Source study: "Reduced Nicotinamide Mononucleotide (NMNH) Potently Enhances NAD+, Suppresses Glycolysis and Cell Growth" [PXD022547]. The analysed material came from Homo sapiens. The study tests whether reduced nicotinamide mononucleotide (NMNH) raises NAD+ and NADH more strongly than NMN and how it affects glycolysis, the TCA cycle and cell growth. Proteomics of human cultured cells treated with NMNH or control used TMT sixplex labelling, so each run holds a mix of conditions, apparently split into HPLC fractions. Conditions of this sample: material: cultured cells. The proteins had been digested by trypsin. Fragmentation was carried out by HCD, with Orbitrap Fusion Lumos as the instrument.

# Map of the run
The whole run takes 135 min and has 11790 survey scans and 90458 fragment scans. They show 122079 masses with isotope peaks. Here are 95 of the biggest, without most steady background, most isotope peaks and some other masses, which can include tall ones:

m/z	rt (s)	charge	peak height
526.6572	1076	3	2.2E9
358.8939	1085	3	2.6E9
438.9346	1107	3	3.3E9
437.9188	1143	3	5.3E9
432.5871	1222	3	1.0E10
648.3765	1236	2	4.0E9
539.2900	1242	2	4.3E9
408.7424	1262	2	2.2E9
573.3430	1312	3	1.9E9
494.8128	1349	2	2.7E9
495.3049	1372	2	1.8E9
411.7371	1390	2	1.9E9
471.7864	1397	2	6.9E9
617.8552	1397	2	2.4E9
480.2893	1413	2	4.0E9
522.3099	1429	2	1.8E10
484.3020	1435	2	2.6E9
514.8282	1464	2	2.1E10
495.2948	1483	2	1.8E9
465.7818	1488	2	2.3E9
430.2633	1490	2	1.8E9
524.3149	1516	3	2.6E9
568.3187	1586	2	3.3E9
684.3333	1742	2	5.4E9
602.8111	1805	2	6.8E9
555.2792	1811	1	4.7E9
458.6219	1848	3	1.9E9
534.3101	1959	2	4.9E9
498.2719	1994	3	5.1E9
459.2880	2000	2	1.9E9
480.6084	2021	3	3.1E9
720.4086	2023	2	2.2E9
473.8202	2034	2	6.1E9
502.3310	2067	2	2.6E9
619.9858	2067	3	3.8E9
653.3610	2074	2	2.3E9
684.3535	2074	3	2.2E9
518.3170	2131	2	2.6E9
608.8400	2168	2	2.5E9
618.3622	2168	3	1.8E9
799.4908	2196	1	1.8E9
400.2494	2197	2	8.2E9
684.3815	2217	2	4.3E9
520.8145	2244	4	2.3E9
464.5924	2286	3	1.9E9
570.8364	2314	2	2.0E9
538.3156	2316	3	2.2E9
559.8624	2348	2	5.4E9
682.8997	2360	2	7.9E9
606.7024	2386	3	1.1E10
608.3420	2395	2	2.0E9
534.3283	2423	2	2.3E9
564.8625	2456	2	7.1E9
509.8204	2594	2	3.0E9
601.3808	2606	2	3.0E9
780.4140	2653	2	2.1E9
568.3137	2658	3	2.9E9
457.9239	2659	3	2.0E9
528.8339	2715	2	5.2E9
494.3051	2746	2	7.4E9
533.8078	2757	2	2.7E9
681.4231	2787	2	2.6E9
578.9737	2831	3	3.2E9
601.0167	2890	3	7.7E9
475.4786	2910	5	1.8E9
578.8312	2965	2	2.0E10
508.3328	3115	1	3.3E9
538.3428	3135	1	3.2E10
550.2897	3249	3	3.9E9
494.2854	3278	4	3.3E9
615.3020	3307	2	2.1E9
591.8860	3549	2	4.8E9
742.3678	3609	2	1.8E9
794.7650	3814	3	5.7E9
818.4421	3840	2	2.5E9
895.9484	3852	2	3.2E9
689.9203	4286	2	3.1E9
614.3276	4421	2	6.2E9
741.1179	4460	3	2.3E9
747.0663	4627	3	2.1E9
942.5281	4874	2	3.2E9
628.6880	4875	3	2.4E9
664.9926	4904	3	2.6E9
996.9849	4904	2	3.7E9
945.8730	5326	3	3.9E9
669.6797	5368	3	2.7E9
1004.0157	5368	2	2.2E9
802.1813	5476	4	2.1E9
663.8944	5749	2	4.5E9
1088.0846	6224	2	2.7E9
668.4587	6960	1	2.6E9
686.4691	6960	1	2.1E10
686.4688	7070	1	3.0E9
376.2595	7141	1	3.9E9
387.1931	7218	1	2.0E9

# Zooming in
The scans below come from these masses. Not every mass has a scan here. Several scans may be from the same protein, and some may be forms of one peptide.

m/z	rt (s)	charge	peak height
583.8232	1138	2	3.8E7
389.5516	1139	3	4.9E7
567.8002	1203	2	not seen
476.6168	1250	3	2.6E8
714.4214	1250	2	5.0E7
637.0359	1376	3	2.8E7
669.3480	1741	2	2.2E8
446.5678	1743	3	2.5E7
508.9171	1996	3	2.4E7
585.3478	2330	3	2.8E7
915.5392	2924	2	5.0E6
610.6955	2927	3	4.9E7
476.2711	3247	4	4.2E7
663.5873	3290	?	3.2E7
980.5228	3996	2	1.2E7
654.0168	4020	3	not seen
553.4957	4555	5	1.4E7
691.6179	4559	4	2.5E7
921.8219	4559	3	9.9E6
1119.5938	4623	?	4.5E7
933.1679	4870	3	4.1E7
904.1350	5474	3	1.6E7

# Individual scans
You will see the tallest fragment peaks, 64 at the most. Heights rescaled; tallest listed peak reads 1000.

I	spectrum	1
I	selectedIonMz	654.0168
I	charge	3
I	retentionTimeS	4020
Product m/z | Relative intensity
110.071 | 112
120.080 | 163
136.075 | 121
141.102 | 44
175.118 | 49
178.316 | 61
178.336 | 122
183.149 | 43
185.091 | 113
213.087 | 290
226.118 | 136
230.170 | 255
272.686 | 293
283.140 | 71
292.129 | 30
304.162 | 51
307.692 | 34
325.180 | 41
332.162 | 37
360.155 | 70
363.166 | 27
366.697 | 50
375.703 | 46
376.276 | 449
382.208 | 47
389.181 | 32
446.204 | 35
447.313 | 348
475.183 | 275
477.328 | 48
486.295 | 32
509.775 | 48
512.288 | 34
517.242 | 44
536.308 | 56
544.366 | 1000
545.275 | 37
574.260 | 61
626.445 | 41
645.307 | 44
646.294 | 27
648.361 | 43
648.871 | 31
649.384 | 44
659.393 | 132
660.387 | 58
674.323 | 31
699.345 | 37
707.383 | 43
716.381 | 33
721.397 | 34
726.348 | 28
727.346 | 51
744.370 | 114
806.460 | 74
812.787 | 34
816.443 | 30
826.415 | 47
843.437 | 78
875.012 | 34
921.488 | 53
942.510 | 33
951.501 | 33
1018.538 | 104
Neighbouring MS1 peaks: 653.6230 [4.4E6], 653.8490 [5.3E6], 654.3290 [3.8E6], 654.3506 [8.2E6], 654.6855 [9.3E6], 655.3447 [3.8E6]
Identified fragments:
y1 +K(+229.16)	376.276
y2 +A	447.313
y3 +P	544.366
y3(2+)	272.686
y4 +D	659.393
y5 +F	806.460
y6 +D	921.488
y7 +P	1018.538
y7(2+)	509.775
b4	382.208
b5 +Y	545.275
b7 +QA	744.370
b8 +V	843.437
b9 +V	942.510
b7-NH3	727.346
b8-NH3	826.415
int. PD-CO	185.091
int. PD	213.087
int. PQ	226.118
int. GPQ	283.140
int. QY	292.129
int. PDF	360.155
int. YQA	363.166
int. PQY	389.181
int. GPQY	446.204
int. PDFD	475.183
int. PQYQ	517.242
immonium F	120.080
immonium Y	136.075
intact tag	230.170
Best candidate: VGPQYQAVVPDFDPAK(+229.16) (prob. 99%)
Protein: REST corepressor 1 (RCOR1, Q9UKL0)

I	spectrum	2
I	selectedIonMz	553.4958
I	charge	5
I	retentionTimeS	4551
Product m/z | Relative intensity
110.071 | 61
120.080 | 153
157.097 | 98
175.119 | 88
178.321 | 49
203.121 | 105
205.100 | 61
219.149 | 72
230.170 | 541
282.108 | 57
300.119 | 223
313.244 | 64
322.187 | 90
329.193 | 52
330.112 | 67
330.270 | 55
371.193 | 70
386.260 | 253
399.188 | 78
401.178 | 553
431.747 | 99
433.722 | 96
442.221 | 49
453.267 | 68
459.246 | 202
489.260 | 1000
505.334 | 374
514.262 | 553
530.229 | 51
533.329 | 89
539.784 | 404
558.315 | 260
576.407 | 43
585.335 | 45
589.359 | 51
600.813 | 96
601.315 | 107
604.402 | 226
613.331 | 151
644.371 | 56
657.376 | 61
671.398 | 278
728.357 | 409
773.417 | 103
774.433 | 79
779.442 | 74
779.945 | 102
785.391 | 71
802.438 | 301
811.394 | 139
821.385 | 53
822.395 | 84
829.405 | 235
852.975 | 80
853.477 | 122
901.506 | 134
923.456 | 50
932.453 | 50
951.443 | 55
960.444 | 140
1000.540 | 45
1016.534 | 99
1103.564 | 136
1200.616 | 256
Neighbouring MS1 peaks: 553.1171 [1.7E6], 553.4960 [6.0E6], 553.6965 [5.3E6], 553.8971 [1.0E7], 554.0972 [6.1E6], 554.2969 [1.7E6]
Identified fragments:
y1 +R	175.119
y2 +F	322.187
y3 +H	459.246
y4 +V	558.315
y5 +L	671.398
y6 +M	802.438
y7 +V	901.506
y8 +D	1016.534
y9 +S	1103.564
y10 +P	1200.616
y10(2+)	600.813
y11(2+) +K(+229.16)	779.442
y12(2+) +F	852.975
b3 +RED	401.178
b4 +I	514.262
b5 +V	613.331
b6 +D	728.357
b7 +T	829.405
b8 +M	960.444
y3-NH3	442.221
b7-H2O	811.394
b11-H2O(2+)	773.417
a5	585.335
a8	932.453
int. PSD-H2O	282.108
int. PSD	300.119
int. PSDV	399.188
int. FK(+229.16)	505.334
int. PSDVM	530.229
int. VFK(+229.16)	604.402
int. K(+229.16)PSD	657.376
immonium H	110.071
immonium F	120.080
intact tag	230.170
y10(2+) isotope	601.315
y11(2+) isotope	779.945
y12(2+) isotope	853.477
Best candidate: REDIVDTMVFK(+229.16)PSDVMLVHFR (prob. 99%)
Protein: Ataxin-2-like protein (ATXN2L, Q8WWM7)

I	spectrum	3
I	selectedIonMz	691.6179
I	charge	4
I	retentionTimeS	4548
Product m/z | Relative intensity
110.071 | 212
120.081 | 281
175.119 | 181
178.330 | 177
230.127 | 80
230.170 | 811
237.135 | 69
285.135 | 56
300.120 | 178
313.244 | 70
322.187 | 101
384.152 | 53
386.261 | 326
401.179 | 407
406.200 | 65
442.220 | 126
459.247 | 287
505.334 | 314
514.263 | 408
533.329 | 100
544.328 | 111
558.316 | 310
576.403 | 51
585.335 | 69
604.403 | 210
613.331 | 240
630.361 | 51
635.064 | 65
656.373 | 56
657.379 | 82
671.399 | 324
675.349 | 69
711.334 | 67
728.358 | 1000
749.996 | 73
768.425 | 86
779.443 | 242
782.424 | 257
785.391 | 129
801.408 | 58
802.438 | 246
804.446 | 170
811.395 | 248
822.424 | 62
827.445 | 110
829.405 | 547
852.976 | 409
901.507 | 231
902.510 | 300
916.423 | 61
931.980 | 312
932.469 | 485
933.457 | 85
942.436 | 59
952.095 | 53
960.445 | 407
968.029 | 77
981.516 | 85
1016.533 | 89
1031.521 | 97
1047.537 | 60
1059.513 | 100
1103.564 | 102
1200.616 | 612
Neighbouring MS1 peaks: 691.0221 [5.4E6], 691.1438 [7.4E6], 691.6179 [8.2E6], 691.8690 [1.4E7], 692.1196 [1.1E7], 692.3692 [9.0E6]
The same neutral mass as scan 2, in a different charge state and at about the same time. Shared peaks include scan 2's y5, y6, y7, y8, y9, y10, y11(2+) and y12(2+).
Identified fragments:
y1 +R	175.119
y2 +F	322.187
y3 +H	459.247
y3(2+)	230.127
y4 +V	558.316
y5 +L	671.399
y6 +M	802.438
y7 +V	901.507
y8 +D	1016.533
y9 +S	1103.564
y10 +P	1200.616
y11(2+) +K(+229.16)	779.443
y12(2+) +F	852.976
y13(2+) +V	902.510
y14(2+) +M	968.029
b3 +RED	401.179
b4 +I	514.263
b5 +V	613.331
b6 +D	728.358
b7 +T	829.405
b8 +M	960.445
b9 +V	1059.513
b11(2+) +FK(+229.16)	782.424
b14(2+) +PSD	931.980
b15(2+) +V	981.516
y3-NH3	442.220
b3-NH3	384.152
b6-NH3	711.334
b7-H2O	811.395
b7-H2O(2+)	406.200
b8-H2O	942.436
a5	585.335
a7	801.408
a9	1031.521
int. VH	237.135
int. HF	285.135
int. PSD	300.120
int. FK(+229.16)	505.334
int. VFK(+229.16)	604.403
int. K(+229.16)PSD	657.379
immonium H	110.071
immonium F	120.081
intact tag	230.170
Best candidate: REDIVDTMVFK(+229.16)PSDVMLVHFR (prob. 99%)
Protein: Ataxin-2-like protein (ATXN2L, Q8WWM7)

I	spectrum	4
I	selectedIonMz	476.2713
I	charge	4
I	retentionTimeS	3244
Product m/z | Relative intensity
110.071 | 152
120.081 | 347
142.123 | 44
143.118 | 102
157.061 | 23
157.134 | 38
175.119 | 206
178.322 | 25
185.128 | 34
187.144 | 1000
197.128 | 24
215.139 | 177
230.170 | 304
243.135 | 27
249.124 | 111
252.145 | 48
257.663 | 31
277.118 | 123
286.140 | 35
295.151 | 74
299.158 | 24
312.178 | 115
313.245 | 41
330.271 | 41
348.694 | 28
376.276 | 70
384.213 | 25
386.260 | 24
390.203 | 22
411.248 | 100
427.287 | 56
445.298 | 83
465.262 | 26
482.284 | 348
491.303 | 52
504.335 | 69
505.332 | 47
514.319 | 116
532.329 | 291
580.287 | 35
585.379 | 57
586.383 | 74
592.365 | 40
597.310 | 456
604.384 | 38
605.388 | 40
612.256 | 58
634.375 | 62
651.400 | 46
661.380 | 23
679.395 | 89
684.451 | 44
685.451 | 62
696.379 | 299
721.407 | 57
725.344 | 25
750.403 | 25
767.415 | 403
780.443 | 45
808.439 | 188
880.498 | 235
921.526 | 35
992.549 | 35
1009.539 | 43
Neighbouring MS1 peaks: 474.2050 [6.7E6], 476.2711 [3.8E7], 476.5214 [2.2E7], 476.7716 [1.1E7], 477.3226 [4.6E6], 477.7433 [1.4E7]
Identified fragments:
y1 +R	175.119
y2 +H	312.178
y3 +V	411.248
y4 +A	482.284
y5 +D	597.310
y5(2+)	299.158
y6 +V	696.379
y6(2+)	348.694
y7 +A	767.415
y7(2+)	384.213
y8 +L	880.498
y9 +E	1009.539
b2 +TL	215.139
y2-NH3	295.151
y4-NH3	465.262
y5-NH3	580.287
b2-H2O	197.128
a2	187.144
int. LA-CO	157.134
int. LA	185.128
int. EL	243.135
int. FE-CO	249.124
int. FE	277.118
int. AVD	286.140
int. FEL	390.203
int. SK(+229.16)-H2O	427.287
int. SK(+229.16)	445.298
int. K(+229.16)F	505.332
int. SSK(+229.16)-H2O	514.319
int. SSK(+229.16)	532.329
int. SK(+229.16)F	592.365
int. K(+229.16)FE	634.375
int. SSK(+229.16)F	679.395
int. SK(+229.16)FE	721.407
immonium H	110.071
immonium F	120.081
intact tag	230.170
Best candidate: TLSSK(+229.16)FELAVDAVHR (prob. 99%)
Protein: Ataxin-2-like protein (ATXN2L, Q8WWM7)

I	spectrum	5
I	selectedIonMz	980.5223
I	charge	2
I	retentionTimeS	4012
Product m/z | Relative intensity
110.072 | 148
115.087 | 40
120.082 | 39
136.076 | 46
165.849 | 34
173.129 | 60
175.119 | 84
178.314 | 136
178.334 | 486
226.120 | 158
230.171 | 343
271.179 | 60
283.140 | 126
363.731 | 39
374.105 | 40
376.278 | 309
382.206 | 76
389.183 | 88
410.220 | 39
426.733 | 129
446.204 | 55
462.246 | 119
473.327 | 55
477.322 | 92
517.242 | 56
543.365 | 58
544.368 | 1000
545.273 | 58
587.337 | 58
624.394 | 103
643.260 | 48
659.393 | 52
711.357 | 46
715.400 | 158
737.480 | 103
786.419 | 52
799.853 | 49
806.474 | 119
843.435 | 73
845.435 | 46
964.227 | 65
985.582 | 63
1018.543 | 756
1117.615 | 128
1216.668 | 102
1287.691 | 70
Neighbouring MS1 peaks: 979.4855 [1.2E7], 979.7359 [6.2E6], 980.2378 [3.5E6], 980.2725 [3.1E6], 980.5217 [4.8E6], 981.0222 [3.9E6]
The same neutral mass as scan 1, in a different charge state and at about the same time. Recurring here: scan 1's b4, b5, b8, y1, y3, y4, y5 and y7.
Identified fragments:
y1 +K(+229.16)	376.278
y3 +PA	544.368
y4 +D	659.393
y5 +F	806.474
y7 +PD	1018.543
y8 +V	1117.615
y9 +V	1216.668
y10 +A	1287.691
b4	382.206
b5 +Y	545.273
b8 +QAV	843.435
y13-NH3(2+)	845.435
int. PQ	226.120
int. GPQ	283.140
int. PQY	389.183
int. GPQY	446.204
int. PQYQ	517.242
immonium F	120.082
immonium Y	136.076
intact tag	230.171
Best candidate: VGPQYQAVVPDFDPAK(+229.16) (prob. 99%)
Protein: REST corepressor 1 (RCOR1, Q9UKL0)

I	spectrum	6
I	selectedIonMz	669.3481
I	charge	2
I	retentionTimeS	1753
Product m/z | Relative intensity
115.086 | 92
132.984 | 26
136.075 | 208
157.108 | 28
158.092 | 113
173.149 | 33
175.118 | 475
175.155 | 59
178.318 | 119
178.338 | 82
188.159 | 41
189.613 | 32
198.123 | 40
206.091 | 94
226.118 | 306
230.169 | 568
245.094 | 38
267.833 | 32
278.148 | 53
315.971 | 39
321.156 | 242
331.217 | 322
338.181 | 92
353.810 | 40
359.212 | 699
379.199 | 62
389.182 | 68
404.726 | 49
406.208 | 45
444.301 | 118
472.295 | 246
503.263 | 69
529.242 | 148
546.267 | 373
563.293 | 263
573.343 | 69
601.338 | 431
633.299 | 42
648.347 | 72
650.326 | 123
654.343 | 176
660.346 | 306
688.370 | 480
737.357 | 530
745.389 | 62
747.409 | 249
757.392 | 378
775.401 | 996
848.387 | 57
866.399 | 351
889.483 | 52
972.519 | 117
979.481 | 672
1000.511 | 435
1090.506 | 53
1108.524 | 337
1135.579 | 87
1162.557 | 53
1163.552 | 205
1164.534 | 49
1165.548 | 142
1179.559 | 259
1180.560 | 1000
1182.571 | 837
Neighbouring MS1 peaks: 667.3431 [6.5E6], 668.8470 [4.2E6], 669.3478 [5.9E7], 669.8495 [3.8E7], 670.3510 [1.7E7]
Identified fragments:
y1 +R	175.118
y2 +Y	338.181
y4 +PQ	563.293
y5 +S	650.326
y6 +S	737.357
y7 +E	866.399
y8 +I	979.481
b1 +(+229.16)-E	359.212
b2 +I	472.295
b3 +E	601.338
b4 +S	688.370
b5 +S	775.401
b7 +PQ	1000.511
y1-H2O	157.108
y1-NH3	158.092
y2-NH3	321.156
y4-NH3	546.267
y5-NH3	633.299
y7-H2O	848.387
b5-H2O	757.392
a1	331.217
a2	444.301
a3	573.343
a5	747.409
a7	972.519
p-H2O(2+)	660.346
int. PQ-CO	198.123
int. PQ	226.118
int. PQY	389.182
immonium Y	136.075
intact tag	230.169
Best candidate: (+229.16)-EIESSPQYR (prob. 99%)
Protein: Ataxin-2-like protein (ATXN2L, Q8WWM7)

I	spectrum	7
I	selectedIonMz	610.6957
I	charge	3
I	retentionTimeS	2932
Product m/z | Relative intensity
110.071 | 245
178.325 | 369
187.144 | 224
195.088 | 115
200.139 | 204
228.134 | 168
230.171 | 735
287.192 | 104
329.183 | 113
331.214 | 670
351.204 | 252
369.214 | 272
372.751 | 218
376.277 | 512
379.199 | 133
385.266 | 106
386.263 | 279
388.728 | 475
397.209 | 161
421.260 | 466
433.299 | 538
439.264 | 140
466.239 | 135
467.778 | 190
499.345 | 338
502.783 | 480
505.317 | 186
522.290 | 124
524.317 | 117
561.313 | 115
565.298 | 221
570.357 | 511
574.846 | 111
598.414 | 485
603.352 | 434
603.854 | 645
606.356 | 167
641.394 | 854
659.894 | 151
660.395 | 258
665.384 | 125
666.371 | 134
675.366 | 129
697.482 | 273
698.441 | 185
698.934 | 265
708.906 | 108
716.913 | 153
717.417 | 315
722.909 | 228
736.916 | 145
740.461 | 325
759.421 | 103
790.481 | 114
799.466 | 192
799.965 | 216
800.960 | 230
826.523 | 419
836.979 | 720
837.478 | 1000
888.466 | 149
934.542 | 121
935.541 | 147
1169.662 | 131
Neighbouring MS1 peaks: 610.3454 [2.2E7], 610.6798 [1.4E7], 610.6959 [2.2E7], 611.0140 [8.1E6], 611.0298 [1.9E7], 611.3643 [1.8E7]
Identified fragments:
y1 +K(+229.16)	376.277
y2 +E	505.317
y3(2+) +R	331.214
y4(2+) +D	388.728
y6(2+) +VE	502.783
y9(2+) +VVE	666.371
y10(2+) +I	722.909
b1 +(+229.16)-G	287.192
b2 +V	386.263
b3 +I	499.345
b4 +V	598.414
b5 +V	697.482
b6 +E	826.523
b9 +VED	1169.662
y4-NH3	759.421
y5-NH3	888.466
intact tag	230.171
Best candidate: (+229.16)-GVIVVEVEDREK(+229.16) (prob. 99%)
Protein: Translational activator of cytochrome c oxidase 1 (TACO1, Q9BSH4)

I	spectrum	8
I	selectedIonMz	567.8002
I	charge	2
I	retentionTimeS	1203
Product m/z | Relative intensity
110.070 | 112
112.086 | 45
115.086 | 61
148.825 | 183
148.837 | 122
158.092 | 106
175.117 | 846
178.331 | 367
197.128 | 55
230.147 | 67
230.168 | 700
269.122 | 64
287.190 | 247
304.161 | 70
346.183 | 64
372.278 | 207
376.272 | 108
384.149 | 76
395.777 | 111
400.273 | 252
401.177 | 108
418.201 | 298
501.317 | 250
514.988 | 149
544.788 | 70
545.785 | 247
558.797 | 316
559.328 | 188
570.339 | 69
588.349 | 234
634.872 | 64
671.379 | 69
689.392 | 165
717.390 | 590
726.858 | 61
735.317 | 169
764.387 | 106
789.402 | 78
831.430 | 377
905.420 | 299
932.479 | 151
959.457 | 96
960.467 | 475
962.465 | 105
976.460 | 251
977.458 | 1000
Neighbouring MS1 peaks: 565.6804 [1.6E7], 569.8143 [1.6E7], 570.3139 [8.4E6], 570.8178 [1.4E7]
Identified fragments:
y1 +R	175.117
y2 +E	304.161
y3 +N	418.201
y6 +TSE	735.317
b1 +(+229.16)-G	287.190
b2 +I	400.273
b3 +T	501.317
b4 +S	588.349
b5 +E	717.390
b6 +N	831.430
b7 +E	960.467
y1-NH3	158.092
y3-NH3	401.177
b4-H2O	570.339
a2	372.278
a5	689.392
a7	932.479
p-H2O(2+)	558.797
immonium R-NH3	112.086
intact tag	230.168
Best candidate: (+229.16)-GITSENER (prob. 99%)
Protein: Wolframin (WFS1, O76024)

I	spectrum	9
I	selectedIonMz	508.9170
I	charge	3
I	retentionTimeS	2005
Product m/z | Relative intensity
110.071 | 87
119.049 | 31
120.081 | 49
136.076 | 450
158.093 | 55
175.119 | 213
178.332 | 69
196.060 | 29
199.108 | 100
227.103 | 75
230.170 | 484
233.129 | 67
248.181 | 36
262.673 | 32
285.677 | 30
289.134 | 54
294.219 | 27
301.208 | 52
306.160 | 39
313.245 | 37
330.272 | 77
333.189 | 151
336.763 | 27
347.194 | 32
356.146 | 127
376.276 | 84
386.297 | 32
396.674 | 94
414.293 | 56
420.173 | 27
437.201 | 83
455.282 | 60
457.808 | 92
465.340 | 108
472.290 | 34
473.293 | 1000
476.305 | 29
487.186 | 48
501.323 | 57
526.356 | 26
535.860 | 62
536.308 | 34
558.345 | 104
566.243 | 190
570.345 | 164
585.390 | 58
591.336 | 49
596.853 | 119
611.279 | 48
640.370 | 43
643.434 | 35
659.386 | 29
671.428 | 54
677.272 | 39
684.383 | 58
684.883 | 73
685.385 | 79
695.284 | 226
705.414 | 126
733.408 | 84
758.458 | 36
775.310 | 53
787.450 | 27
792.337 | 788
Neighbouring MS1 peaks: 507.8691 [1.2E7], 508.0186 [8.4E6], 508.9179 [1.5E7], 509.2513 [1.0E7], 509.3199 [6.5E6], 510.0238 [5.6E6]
Identified fragments:
y1 +R	175.119
y2 +M	306.160
y3 +M	437.201
y4 +E	566.243
y5 +E	695.284
y6 +P	792.337
y6(2+)	396.674
b2 +K(+229.16)D	473.293
b3 +P	570.345
b3(2+)	285.677
b4 +Y	733.408
y1-NH3	158.093
y2-NH3	289.134
y3-NH3	420.173
y5-H2O	677.272
y6-NH3	775.310
b2-H2O	455.282
a1	330.272
a4	705.414
int. PE-CO	199.108
int. PE	227.103
int. PEE	356.146
int. PEEM	487.186
immonium Y	136.076
intact tag	230.170
Best candidate: K(+229.16)DPYPEEMMR (prob. 95%)
Protein: Tight junction protein 1 (TJP1, Q07157)

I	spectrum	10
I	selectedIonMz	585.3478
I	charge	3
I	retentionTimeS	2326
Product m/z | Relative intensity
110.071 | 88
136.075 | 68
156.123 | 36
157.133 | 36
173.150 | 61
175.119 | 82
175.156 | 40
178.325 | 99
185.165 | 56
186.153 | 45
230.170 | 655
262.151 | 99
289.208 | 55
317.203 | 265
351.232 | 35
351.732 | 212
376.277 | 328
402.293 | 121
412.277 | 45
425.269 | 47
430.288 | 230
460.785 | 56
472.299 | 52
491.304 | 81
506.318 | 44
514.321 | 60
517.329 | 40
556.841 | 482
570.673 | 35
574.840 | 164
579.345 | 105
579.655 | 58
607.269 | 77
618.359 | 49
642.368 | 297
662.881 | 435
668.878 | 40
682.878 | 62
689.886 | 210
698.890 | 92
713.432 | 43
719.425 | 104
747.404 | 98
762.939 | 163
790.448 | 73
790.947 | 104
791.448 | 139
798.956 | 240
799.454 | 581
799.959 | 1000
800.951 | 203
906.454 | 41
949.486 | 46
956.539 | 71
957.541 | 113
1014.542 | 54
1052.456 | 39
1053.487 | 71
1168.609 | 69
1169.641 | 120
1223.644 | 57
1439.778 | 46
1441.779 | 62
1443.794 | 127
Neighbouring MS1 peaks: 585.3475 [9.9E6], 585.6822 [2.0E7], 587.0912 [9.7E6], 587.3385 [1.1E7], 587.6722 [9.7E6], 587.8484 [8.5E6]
Identified fragments:
y1 +K(+229.16)	376.277
y2 +D	491.304
y4(2+) +YK(+229.16)	506.318
y5(2+) +T	556.841
y7(2+) +PD	662.881
y8(2+) +L	719.425
b1 +(+229.16)-S	317.203
b2 +L	430.288
b4 +PD	642.368
b8(2+)	689.886
b2-H2O	412.277
a1	289.208
a2	402.293
p-H2O(3+)	579.345
int. PDTYK(+229.16)D	949.486
immonium Y	136.075
intact tag	230.170
Best candidate: (+229.16)-SLPDTYK(+229.16)DK(+229.16) (prob. 99%)
Protein: Set1/Ash2 histone methyltransferase complex subunit ASH2 (ASH2L, Q9UBL3)

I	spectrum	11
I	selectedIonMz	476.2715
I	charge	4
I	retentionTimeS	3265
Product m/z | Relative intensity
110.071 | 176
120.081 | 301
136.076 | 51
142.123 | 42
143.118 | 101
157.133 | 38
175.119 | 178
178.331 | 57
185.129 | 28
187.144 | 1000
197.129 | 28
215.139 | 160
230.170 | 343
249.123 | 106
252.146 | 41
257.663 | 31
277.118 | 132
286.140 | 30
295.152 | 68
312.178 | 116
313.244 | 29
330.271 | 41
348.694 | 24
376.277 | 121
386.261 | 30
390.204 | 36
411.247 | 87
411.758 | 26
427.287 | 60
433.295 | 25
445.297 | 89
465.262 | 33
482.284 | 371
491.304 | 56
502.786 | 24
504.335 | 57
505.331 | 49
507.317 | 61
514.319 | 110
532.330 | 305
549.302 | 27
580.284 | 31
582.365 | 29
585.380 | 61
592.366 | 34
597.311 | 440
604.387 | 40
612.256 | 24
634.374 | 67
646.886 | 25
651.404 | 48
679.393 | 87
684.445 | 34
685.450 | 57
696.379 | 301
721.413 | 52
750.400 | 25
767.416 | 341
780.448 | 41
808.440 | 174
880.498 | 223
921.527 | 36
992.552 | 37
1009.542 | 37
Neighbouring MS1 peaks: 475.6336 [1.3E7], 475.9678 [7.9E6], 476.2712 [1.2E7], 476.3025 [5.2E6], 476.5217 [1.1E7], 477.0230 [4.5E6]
The same precursor as scan 4 and at about the same time. The peaks in common include scan 4's y3, y4, y5, y6, y6(2+), y7, y8 and y9.
Identified fragments:
y1 +R	175.119
y2 +H	312.178
y3 +V	411.247
y4 +A	482.284
y5 +D	597.311
y6 +V	696.379
y6(2+)	348.694
y7 +A	767.416
y8 +L	880.498
y9 +E	1009.542
b2 +TL	215.139
y2-NH3	295.152
y4-NH3	465.262
y5-NH3	580.284
b2-H2O	197.129
b7-H2O(2+)	502.786
a2	187.144
int. LA-CO	157.133
int. LA	185.129
int. FE-CO	249.123
int. FE	277.118
int. AVD	286.140
int. FEL	390.204
int. SK(+229.16)-H2O	427.287
int. SK(+229.16)	445.297
int. K(+229.16)F	505.331
int. SSK(+229.16)-H2O	514.319
int. SSK(+229.16)	532.330
int. SK(+229.16)F	592.366
int. K(+229.16)FE	634.374
int. SSK(+229.16)F	679.393
int. SK(+229.16)FE	721.413
immonium H	110.071
immonium F	120.081
intact tag	230.170
Best candidate: TLSSK(+229.16)FELAVDAVHR (prob. 99%)
Protein: Ataxin-2-like protein (ATXN2L, Q8WWM7)

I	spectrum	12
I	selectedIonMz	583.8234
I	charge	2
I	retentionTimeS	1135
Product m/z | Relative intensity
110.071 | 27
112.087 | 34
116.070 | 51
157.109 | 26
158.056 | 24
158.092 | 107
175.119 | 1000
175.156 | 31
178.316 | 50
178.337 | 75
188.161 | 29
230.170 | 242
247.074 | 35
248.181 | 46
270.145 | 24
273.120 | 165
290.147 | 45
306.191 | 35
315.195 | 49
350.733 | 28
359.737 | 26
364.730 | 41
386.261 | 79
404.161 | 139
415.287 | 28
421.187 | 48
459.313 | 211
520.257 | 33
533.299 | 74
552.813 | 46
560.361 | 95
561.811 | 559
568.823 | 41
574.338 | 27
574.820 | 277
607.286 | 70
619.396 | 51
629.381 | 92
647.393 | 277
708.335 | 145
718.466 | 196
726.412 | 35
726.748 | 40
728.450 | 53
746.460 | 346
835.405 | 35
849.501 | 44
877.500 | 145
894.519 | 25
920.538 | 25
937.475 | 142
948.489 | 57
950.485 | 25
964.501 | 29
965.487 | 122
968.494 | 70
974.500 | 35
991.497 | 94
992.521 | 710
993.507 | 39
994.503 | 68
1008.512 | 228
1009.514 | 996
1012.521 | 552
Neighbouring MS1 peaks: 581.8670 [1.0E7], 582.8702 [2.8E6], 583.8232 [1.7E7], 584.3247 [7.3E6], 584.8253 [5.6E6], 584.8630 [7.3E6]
Identified fragments:
y1 +R	175.119
y2 +D	290.147
y3 +M	421.187
y4 +V	520.257
y5 +S	607.286
y6 +T	708.335
y7(2+) +K(+229.16)	533.299
b2 +TK(+229.16)	459.313
b3 +T	560.361
b4 +S	647.393
b5 +V	746.460
b6 +M	877.500
b7 +D	992.521
y1-H2O	157.109
y1-NH3	158.092
y2-NH3	273.120
y3-NH3	404.161
b4-H2O	629.381
b4-H2O(2+)	315.195
b5-H2O	728.450
b5-H2O(2+)	364.730
a4	619.396
a5	718.466
a6	849.501
p-H2O(2+)	574.820
int. MD	247.074
immonium R-NH3	112.087
intact tag	230.170
Best candidate: TK(+229.16)TSVMDR (prob. 99%)
Protein: REST corepressor 1 (RCOR1, Q9UKL0)

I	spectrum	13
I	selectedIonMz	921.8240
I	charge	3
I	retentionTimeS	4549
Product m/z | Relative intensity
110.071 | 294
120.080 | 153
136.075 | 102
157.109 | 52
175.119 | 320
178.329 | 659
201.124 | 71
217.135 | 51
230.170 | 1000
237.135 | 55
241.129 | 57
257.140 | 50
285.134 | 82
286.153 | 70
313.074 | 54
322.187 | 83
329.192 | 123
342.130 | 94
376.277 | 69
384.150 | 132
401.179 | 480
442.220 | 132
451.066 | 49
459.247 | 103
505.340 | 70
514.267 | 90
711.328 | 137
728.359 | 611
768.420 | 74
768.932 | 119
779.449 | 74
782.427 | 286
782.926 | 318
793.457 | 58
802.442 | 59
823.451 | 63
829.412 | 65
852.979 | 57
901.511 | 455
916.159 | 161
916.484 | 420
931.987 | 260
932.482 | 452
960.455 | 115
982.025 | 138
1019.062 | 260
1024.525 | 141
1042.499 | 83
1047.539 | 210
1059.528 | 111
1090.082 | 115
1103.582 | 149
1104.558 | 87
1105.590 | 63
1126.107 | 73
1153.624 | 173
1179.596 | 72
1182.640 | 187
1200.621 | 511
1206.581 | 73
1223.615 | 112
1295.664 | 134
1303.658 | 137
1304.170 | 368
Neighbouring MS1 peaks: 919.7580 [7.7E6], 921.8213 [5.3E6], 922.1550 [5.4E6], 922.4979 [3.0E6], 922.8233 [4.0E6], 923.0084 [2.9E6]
The same neutral mass as scan 2, in a different charge state and at about the same time. The peaks in common include scan 2's y2, y3, y6, y7, y9, y10, y11(2+) and y12(2+).
Identified fragments:
y1 +R	175.119
y2 +F	322.187
y3 +H	459.247
y6 +MLV	802.442
y7 +V	901.511
y9 +SD	1103.582
y10 +P	1200.621
y11(2+) +K(+229.16)	779.449
y12(2+) +F	852.979
y20(2+)	1304.170
b2 +RE	286.153
b3 +D	401.179
b4 +I	514.267
b6 +VD	728.359
b7 +T	829.412
b8 +M	960.455
b9 +V	1059.528
b10 +F	1206.581
b11(2+) +K(+229.16)	782.427
b14(2+) +PSD	931.987
y1-H2O	157.109
y3-NH3	442.220
y20-NH3(2+)	1295.664
b3-NH3	384.150
b6-NH3	711.328
b9-NH3	1042.499
p-NH3(3+)	916.159
int. VH	237.135
int. HF-CO	257.140
int. HF	285.134
immonium H	110.071
immonium F	120.080
intact tag	230.170
b11(2+) isotope	782.926
b14(2+) isotope	932.482
Best candidate: REDIVDTMVFK(+229.16)PSDVMLVHFR (prob. 99%)
Protein: Ataxin-2-like protein (ATXN2L, Q8WWM7)

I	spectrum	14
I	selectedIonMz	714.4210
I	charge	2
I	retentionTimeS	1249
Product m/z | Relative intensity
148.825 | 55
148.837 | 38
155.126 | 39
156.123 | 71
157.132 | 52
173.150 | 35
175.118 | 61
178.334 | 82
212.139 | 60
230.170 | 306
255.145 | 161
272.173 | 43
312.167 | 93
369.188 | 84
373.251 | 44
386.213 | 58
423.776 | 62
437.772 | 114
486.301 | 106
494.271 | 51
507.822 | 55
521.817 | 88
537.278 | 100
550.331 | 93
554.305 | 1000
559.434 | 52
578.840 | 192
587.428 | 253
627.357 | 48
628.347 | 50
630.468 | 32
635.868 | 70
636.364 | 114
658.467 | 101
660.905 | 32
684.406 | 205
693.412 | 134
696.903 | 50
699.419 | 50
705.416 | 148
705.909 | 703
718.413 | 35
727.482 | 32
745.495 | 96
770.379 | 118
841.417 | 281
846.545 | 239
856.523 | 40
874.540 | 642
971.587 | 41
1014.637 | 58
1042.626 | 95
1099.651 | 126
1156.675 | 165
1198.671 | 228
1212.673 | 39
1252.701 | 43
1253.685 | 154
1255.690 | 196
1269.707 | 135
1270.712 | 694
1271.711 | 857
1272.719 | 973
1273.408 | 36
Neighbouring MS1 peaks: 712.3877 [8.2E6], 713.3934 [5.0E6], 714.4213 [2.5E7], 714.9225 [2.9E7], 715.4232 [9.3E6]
Identified fragments:
y1 +R	175.118
y2 +P	272.173
y4 +GG	386.213
y6 +PA	554.305
y8 +SE	770.379
y9 +A	841.417
b1 +(+229.16)-K(+229.16)	587.428
b2 +A	658.467
b3 +S	745.495
b4 +E	874.540
b5 +P	971.587
b5(2+)	486.301
b6 +A	1042.626
b6(2+)	521.817
b7 +G	1099.651
b7(2+)	550.331
b8 +G	1156.675
b8(2+)	578.840
b9(2+) +P	627.357
y2-NH3	255.145
y3-NH3	312.167
y4-NH3	369.188
y6-NH3	537.278
b3-H2O	727.482
b4-H2O	856.523
a1	559.434
a2	630.468
a4	846.545
a6	1014.637
p-H2O(2+)	705.416
p-NH3(2+)	705.909
intact tag	230.170
Best candidate: (+229.16)-K(+229.16)ASEPAGGPR (prob. 99%)
Protein: Ataxin-2-like protein (ATXN2L, Q8WWM7)

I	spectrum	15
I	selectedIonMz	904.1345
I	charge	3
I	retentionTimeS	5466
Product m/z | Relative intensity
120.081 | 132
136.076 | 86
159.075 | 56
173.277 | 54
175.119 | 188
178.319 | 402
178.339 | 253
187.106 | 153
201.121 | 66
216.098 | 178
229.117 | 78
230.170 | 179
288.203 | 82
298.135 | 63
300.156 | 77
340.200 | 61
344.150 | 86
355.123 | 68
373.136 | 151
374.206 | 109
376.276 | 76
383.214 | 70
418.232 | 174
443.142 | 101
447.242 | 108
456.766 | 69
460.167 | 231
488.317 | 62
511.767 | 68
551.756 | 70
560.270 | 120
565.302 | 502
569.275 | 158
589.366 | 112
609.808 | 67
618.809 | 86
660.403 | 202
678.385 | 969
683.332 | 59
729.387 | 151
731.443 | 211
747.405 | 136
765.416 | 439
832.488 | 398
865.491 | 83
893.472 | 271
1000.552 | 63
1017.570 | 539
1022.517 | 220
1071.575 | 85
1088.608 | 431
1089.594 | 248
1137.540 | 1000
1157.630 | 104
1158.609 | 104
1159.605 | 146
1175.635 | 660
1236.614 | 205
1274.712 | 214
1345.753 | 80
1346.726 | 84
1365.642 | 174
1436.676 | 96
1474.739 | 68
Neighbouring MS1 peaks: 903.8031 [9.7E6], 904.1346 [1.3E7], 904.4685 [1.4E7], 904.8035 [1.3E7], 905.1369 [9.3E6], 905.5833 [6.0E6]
Identified fragments:
y1 +R	175.119
y2 +L	288.203
y4 +TV	488.317
y5 +T	589.366
y6 +A	660.403
y7 +A	731.443
y8 +T	832.488
y10 +NA	1017.570
y11 +A	1088.608
y12 +S	1175.635
y13 +V	1274.712
y14 +A	1345.753
b2 +(+229.16)-GM	418.232
b3 +F	565.302
b4 +L	678.385
b5 +S	765.416
b6 +Q	893.472
b7 +E	1022.517
b8 +D	1137.540
b9 +V	1236.614
b10 +E	1365.642
b11 +A	1436.676
y10-NH3	1000.552
y11-NH3	1071.575
y12-H2O	1157.630
y12-NH3	1158.609
y15-NH3(2+)	729.387
b5-H2O	747.405
int. SA	159.075
int. VS	187.106
int. SQ	216.098
int. VE	229.117
int. VEA	300.156
int. QED-H2O	355.123
int. QED	373.136
int. SQED	460.167
immonium F	120.081
intact tag	230.170
y12-NH3 isotope	1159.605
Best candidate: (+229.16)-GMFLSQEDVEAVSANATAATTVLR (prob. 99%)
Protein: REST corepressor 1 (RCOR1, Q9UKL0)

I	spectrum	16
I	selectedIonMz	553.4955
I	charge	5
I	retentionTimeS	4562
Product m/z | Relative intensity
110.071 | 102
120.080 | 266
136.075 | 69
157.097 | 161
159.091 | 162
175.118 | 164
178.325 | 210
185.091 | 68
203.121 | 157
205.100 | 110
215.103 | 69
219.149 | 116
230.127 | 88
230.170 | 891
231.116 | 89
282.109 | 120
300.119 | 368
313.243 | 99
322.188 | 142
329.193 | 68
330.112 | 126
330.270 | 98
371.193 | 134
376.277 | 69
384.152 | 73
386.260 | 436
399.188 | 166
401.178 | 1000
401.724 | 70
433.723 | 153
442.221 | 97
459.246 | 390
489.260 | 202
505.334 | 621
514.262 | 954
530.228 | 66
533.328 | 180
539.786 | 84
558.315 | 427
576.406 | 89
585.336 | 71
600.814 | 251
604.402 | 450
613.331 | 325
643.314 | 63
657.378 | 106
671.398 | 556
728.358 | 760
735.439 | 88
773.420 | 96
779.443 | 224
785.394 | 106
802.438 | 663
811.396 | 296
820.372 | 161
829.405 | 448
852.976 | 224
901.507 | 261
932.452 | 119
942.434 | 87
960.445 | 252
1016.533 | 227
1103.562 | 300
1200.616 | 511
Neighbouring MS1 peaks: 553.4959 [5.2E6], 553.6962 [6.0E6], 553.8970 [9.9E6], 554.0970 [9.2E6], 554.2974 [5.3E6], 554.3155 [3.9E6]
The same neutral mass as scan 3, at another charge and at about the same time. Shared peaks include that scan's y5, y6, y7, y8, y9, y10, y11(2+) and y12(2+).
Identified fragments:
y1 +R	175.118
y2 +F	322.188
y3 +H	459.246
y3(2+)	230.127
y4 +V	558.315
y5 +L	671.398
y6 +M	802.438
y6(2+)	401.724
y7 +V	901.507
y8 +D	1016.533
y9 +S	1103.562
y10 +P	1200.616
y10(2+)	600.814
y11(2+) +K(+229.16)	779.443
y12(2+) +F	852.976
b3 +RED	401.178
b4 +I	514.262
b5 +V	613.331
b6 +D	728.358
b7 +T	829.405
b8 +M	960.445
y3-NH3	442.221
b3-NH3	384.152
b7-H2O	811.396
b8-H2O	942.434
b11-H2O(2+)	773.420
a5	585.336
a8	932.452
int. PS-CO	157.097
int. PS	185.091
int. MV-CO	203.121
int. VD	215.103
int. MV	231.116
int. PSD-H2O	282.109
int. PSD	300.119
int. PSDV	399.188
int. FK(+229.16)	505.334
int. PSDVM	530.228
int. VFK(+229.16)	604.402
int. PSDVML	643.314
int. K(+229.16)PSD	657.378
int. MVFK(+229.16)	735.439
immonium H	110.071
immonium F	120.080
intact tag	230.170
Best candidate: REDIVDTMVFK(+229.16)PSDVMLVHFR (prob. 99%)
Protein: Ataxin-2-like protein (ATXN2L, Q8WWM7)

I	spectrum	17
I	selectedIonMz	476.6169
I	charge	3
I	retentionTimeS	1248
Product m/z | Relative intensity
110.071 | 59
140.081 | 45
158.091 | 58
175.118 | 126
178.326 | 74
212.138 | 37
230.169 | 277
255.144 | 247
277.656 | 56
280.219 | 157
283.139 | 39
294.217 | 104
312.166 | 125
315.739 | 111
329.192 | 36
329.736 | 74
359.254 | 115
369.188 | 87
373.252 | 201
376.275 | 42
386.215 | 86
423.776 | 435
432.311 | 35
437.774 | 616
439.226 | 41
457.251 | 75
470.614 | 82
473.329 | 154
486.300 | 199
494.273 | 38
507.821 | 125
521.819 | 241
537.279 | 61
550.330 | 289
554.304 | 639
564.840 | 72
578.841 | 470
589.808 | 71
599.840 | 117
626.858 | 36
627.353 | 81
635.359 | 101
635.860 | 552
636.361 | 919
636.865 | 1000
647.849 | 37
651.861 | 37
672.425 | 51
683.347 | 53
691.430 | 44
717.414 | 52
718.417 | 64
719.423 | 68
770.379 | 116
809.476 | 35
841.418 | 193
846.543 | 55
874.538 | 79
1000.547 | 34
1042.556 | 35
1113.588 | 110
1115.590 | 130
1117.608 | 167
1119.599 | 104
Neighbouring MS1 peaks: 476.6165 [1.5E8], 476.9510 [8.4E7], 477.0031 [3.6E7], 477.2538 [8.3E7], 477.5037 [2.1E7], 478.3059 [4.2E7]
The same neutral mass as scan 14, in a different charge state and at about the same time. Recurring here: scan 14's b6(2+), b7(2+), b8(2+), y1, y4, y6, y8 and y9.
Identified fragments:
y1 +R	175.118
y3 +GP	329.192
y4 +G	386.215
y5 +A	457.251
y6 +P	554.304
y6(2+)	277.656
y7 +E	683.347
y8 +S	770.379
y9 +A	841.418
b1(2+) +(+229.16)-K(+229.16)	294.217
b2(2+) +A	329.736
b3(2+) +S	373.252
b4 +E	874.538
b4(2+)	437.774
b5(2+) +P	486.300
b6(2+) +A	521.819
b7(2+) +G	550.330
b8(2+) +G	578.841
y1-NH3	158.091
y2-NH3	255.144
y3-NH3	312.166
y4-NH3	369.188
y6-NH3	537.279
a4	846.543
p-H2O(3+)	470.614
int. PAGG	283.139
intact tag	230.169
Best candidate: (+229.16)-K(+229.16)ASEPAGGPR (prob. 99%)
Protein: Ataxin-2-like protein (ATXN2L, Q8WWM7)

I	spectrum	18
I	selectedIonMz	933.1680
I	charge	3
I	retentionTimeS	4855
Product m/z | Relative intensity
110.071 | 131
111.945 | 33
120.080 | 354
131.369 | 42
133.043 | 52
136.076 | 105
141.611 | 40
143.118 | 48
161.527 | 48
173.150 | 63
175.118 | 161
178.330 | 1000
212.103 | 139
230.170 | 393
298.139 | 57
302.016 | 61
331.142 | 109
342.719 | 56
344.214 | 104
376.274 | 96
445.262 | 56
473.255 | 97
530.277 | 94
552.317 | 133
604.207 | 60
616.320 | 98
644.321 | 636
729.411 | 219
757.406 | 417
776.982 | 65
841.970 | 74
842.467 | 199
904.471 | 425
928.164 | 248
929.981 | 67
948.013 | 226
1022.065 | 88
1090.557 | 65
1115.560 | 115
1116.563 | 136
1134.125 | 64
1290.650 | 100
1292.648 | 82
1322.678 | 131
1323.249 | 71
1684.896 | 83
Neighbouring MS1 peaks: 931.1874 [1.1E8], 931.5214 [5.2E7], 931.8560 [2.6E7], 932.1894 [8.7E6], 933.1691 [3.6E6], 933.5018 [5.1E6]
Identified fragments:
y1 +R	175.118
y4 +ITY	552.317
y12(2+)	841.970
b1 +(+229.16)-N	344.214
b2 +E	473.255
b3 +G	530.277
b4 +N	644.321
b5 +I	757.406
b6 +F	904.471
b8 +PN	1115.560
a2	445.262
a4	616.320
a5	729.411
int. PEA	298.139
immonium F	120.080
immonium Y	136.076
intact tag	230.170
b8 isotope	1116.563
Best candidate: (+229.16)-NEGNIFPNPEATFVK(+229.16)EITYR (prob. 90%)
Protein: FACT complex subunit SPT16 (SUPT16H, Q9Y5B9)

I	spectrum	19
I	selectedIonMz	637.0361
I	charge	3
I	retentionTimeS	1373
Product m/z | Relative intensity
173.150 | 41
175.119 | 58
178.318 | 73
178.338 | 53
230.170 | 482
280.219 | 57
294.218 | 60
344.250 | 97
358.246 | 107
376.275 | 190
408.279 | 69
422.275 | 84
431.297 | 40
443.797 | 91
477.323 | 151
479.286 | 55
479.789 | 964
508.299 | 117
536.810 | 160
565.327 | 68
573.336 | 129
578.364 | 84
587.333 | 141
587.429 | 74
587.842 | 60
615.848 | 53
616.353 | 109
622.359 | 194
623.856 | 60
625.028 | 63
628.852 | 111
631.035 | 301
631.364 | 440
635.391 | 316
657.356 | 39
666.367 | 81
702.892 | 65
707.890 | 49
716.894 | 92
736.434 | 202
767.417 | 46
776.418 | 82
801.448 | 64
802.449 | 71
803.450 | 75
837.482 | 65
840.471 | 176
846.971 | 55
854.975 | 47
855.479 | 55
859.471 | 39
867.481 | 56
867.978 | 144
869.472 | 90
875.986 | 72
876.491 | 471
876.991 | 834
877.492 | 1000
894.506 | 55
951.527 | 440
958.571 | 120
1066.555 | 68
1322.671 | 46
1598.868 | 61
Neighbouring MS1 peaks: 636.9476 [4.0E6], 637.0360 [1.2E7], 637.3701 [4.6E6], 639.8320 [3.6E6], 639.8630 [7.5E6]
Identified fragments:
y1 +K(+229.16)	376.275
y2 +T	477.323
y3 +T	578.364
y4 +G	635.391
y5 +T	736.434
y6 +T	837.482
y7 +G	894.506
y8 +G	951.527
y9 +D	1066.555
y11 +QQ	1322.671
b1 +(+229.16)-K(+229.16)	587.429
b1(2+)	294.218
b2(2+) +Q	358.246
b3(2+) +Q	422.275
b4 +D	958.571
b4(2+)	479.789
b5(2+) +G	508.299
b6(2+) +G	536.810
b7(2+) +T	587.333
b9(2+) +TG	666.367
b10(2+) +T	716.894
b11(2+) +T	767.417
y7-H2O	876.491
b8-H2O(2+)	628.852
b9-H2O(2+)	657.356
b10-H2O(2+)	707.890
p-H2O(3+)	631.035
p-NH3(3+)	631.364
intact tag	230.170
Best candidate: (+229.16)-K(+229.16)QQDGGTTGTTK(+229.16) (prob. 99%)
Protein: Set1/Ash2 histone methyltransferase complex subunit ASH2 (ASH2L, Q9UBL3)

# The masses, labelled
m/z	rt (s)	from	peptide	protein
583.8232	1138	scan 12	TK(+229.16)TSVMDR	RCOR1
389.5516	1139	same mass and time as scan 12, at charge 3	TK(+229.16)TSVMDR	RCOR1
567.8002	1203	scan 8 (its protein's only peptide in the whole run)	(+229.16)-GITSENER	WFS1 (rests on one peptide)
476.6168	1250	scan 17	(+229.16)-K(+229.16)ASEPAGGPR	ATXN2L
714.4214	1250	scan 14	(+229.16)-K(+229.16)ASEPAGGPR	ATXN2L
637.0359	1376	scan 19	(+229.16)-K(+229.16)QQDGGTTGTTK(+229.16)	ASH2L
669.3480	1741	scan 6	(+229.16)-EIESSPQYR	ATXN2L
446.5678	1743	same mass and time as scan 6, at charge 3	(+229.16)-EIESSPQYR	ATXN2L
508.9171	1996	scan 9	K(+229.16)DPYPEEMMR	TJP1
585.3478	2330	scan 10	(+229.16)-SLPDTYK(+229.16)DK(+229.16)	ASH2L
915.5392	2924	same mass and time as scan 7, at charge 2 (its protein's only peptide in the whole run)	(+229.16)-GVIVVEVEDREK(+229.16)	TACO1 (rests on one peptide)
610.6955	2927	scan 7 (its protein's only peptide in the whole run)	(+229.16)-GVIVVEVEDREK(+229.16)	TACO1 (rests on one peptide)
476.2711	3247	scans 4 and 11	TLSSK(+229.16)FELAVDAVHR	ATXN2L
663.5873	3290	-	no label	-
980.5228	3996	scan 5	VGPQYQAVVPDFDPAK(+229.16)	RCOR1
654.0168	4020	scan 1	VGPQYQAVVPDFDPAK(+229.16)	RCOR1
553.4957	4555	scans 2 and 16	REDIVDTMVFK(+229.16)PSDVMLVHFR	ATXN2L
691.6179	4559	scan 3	REDIVDTMVFK(+229.16)PSDVMLVHFR	ATXN2L
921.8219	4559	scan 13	REDIVDTMVFK(+229.16)PSDVMLVHFR	ATXN2L
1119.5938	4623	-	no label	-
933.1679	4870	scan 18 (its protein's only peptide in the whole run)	(+229.16)-NEGNIFPNPEATFVK(+229.16)EITYR	SUPT16H (rests on one peptide)
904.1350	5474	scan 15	(+229.16)-GMFLSQEDVEAVSANATAATTVLR	RCOR1

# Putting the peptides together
- Scans 1, 5, 12 and 15: 3 peptides of REST corepressor 1 (RCOR1, Q9UKL0). These scans cover residues 107-122, 241-248 and 316-339 of its 485 residues.
- Scans 2, 3, 4, 6, 11, 13, 14, 16 and 17: 4 peptides of Ataxin-2-like protein (ATXN2L, Q8WWM7). These scans cover residues 151-196 and 302-310 of its 1075 residues.
- Scans 10 and 19: 2 peptides of Set1/Ash2 histone methyltransferase complex subunit ASH2 (ASH2L, Q9UBL3). These scans cover residues 301-312 and 501-509 of its 628 residues.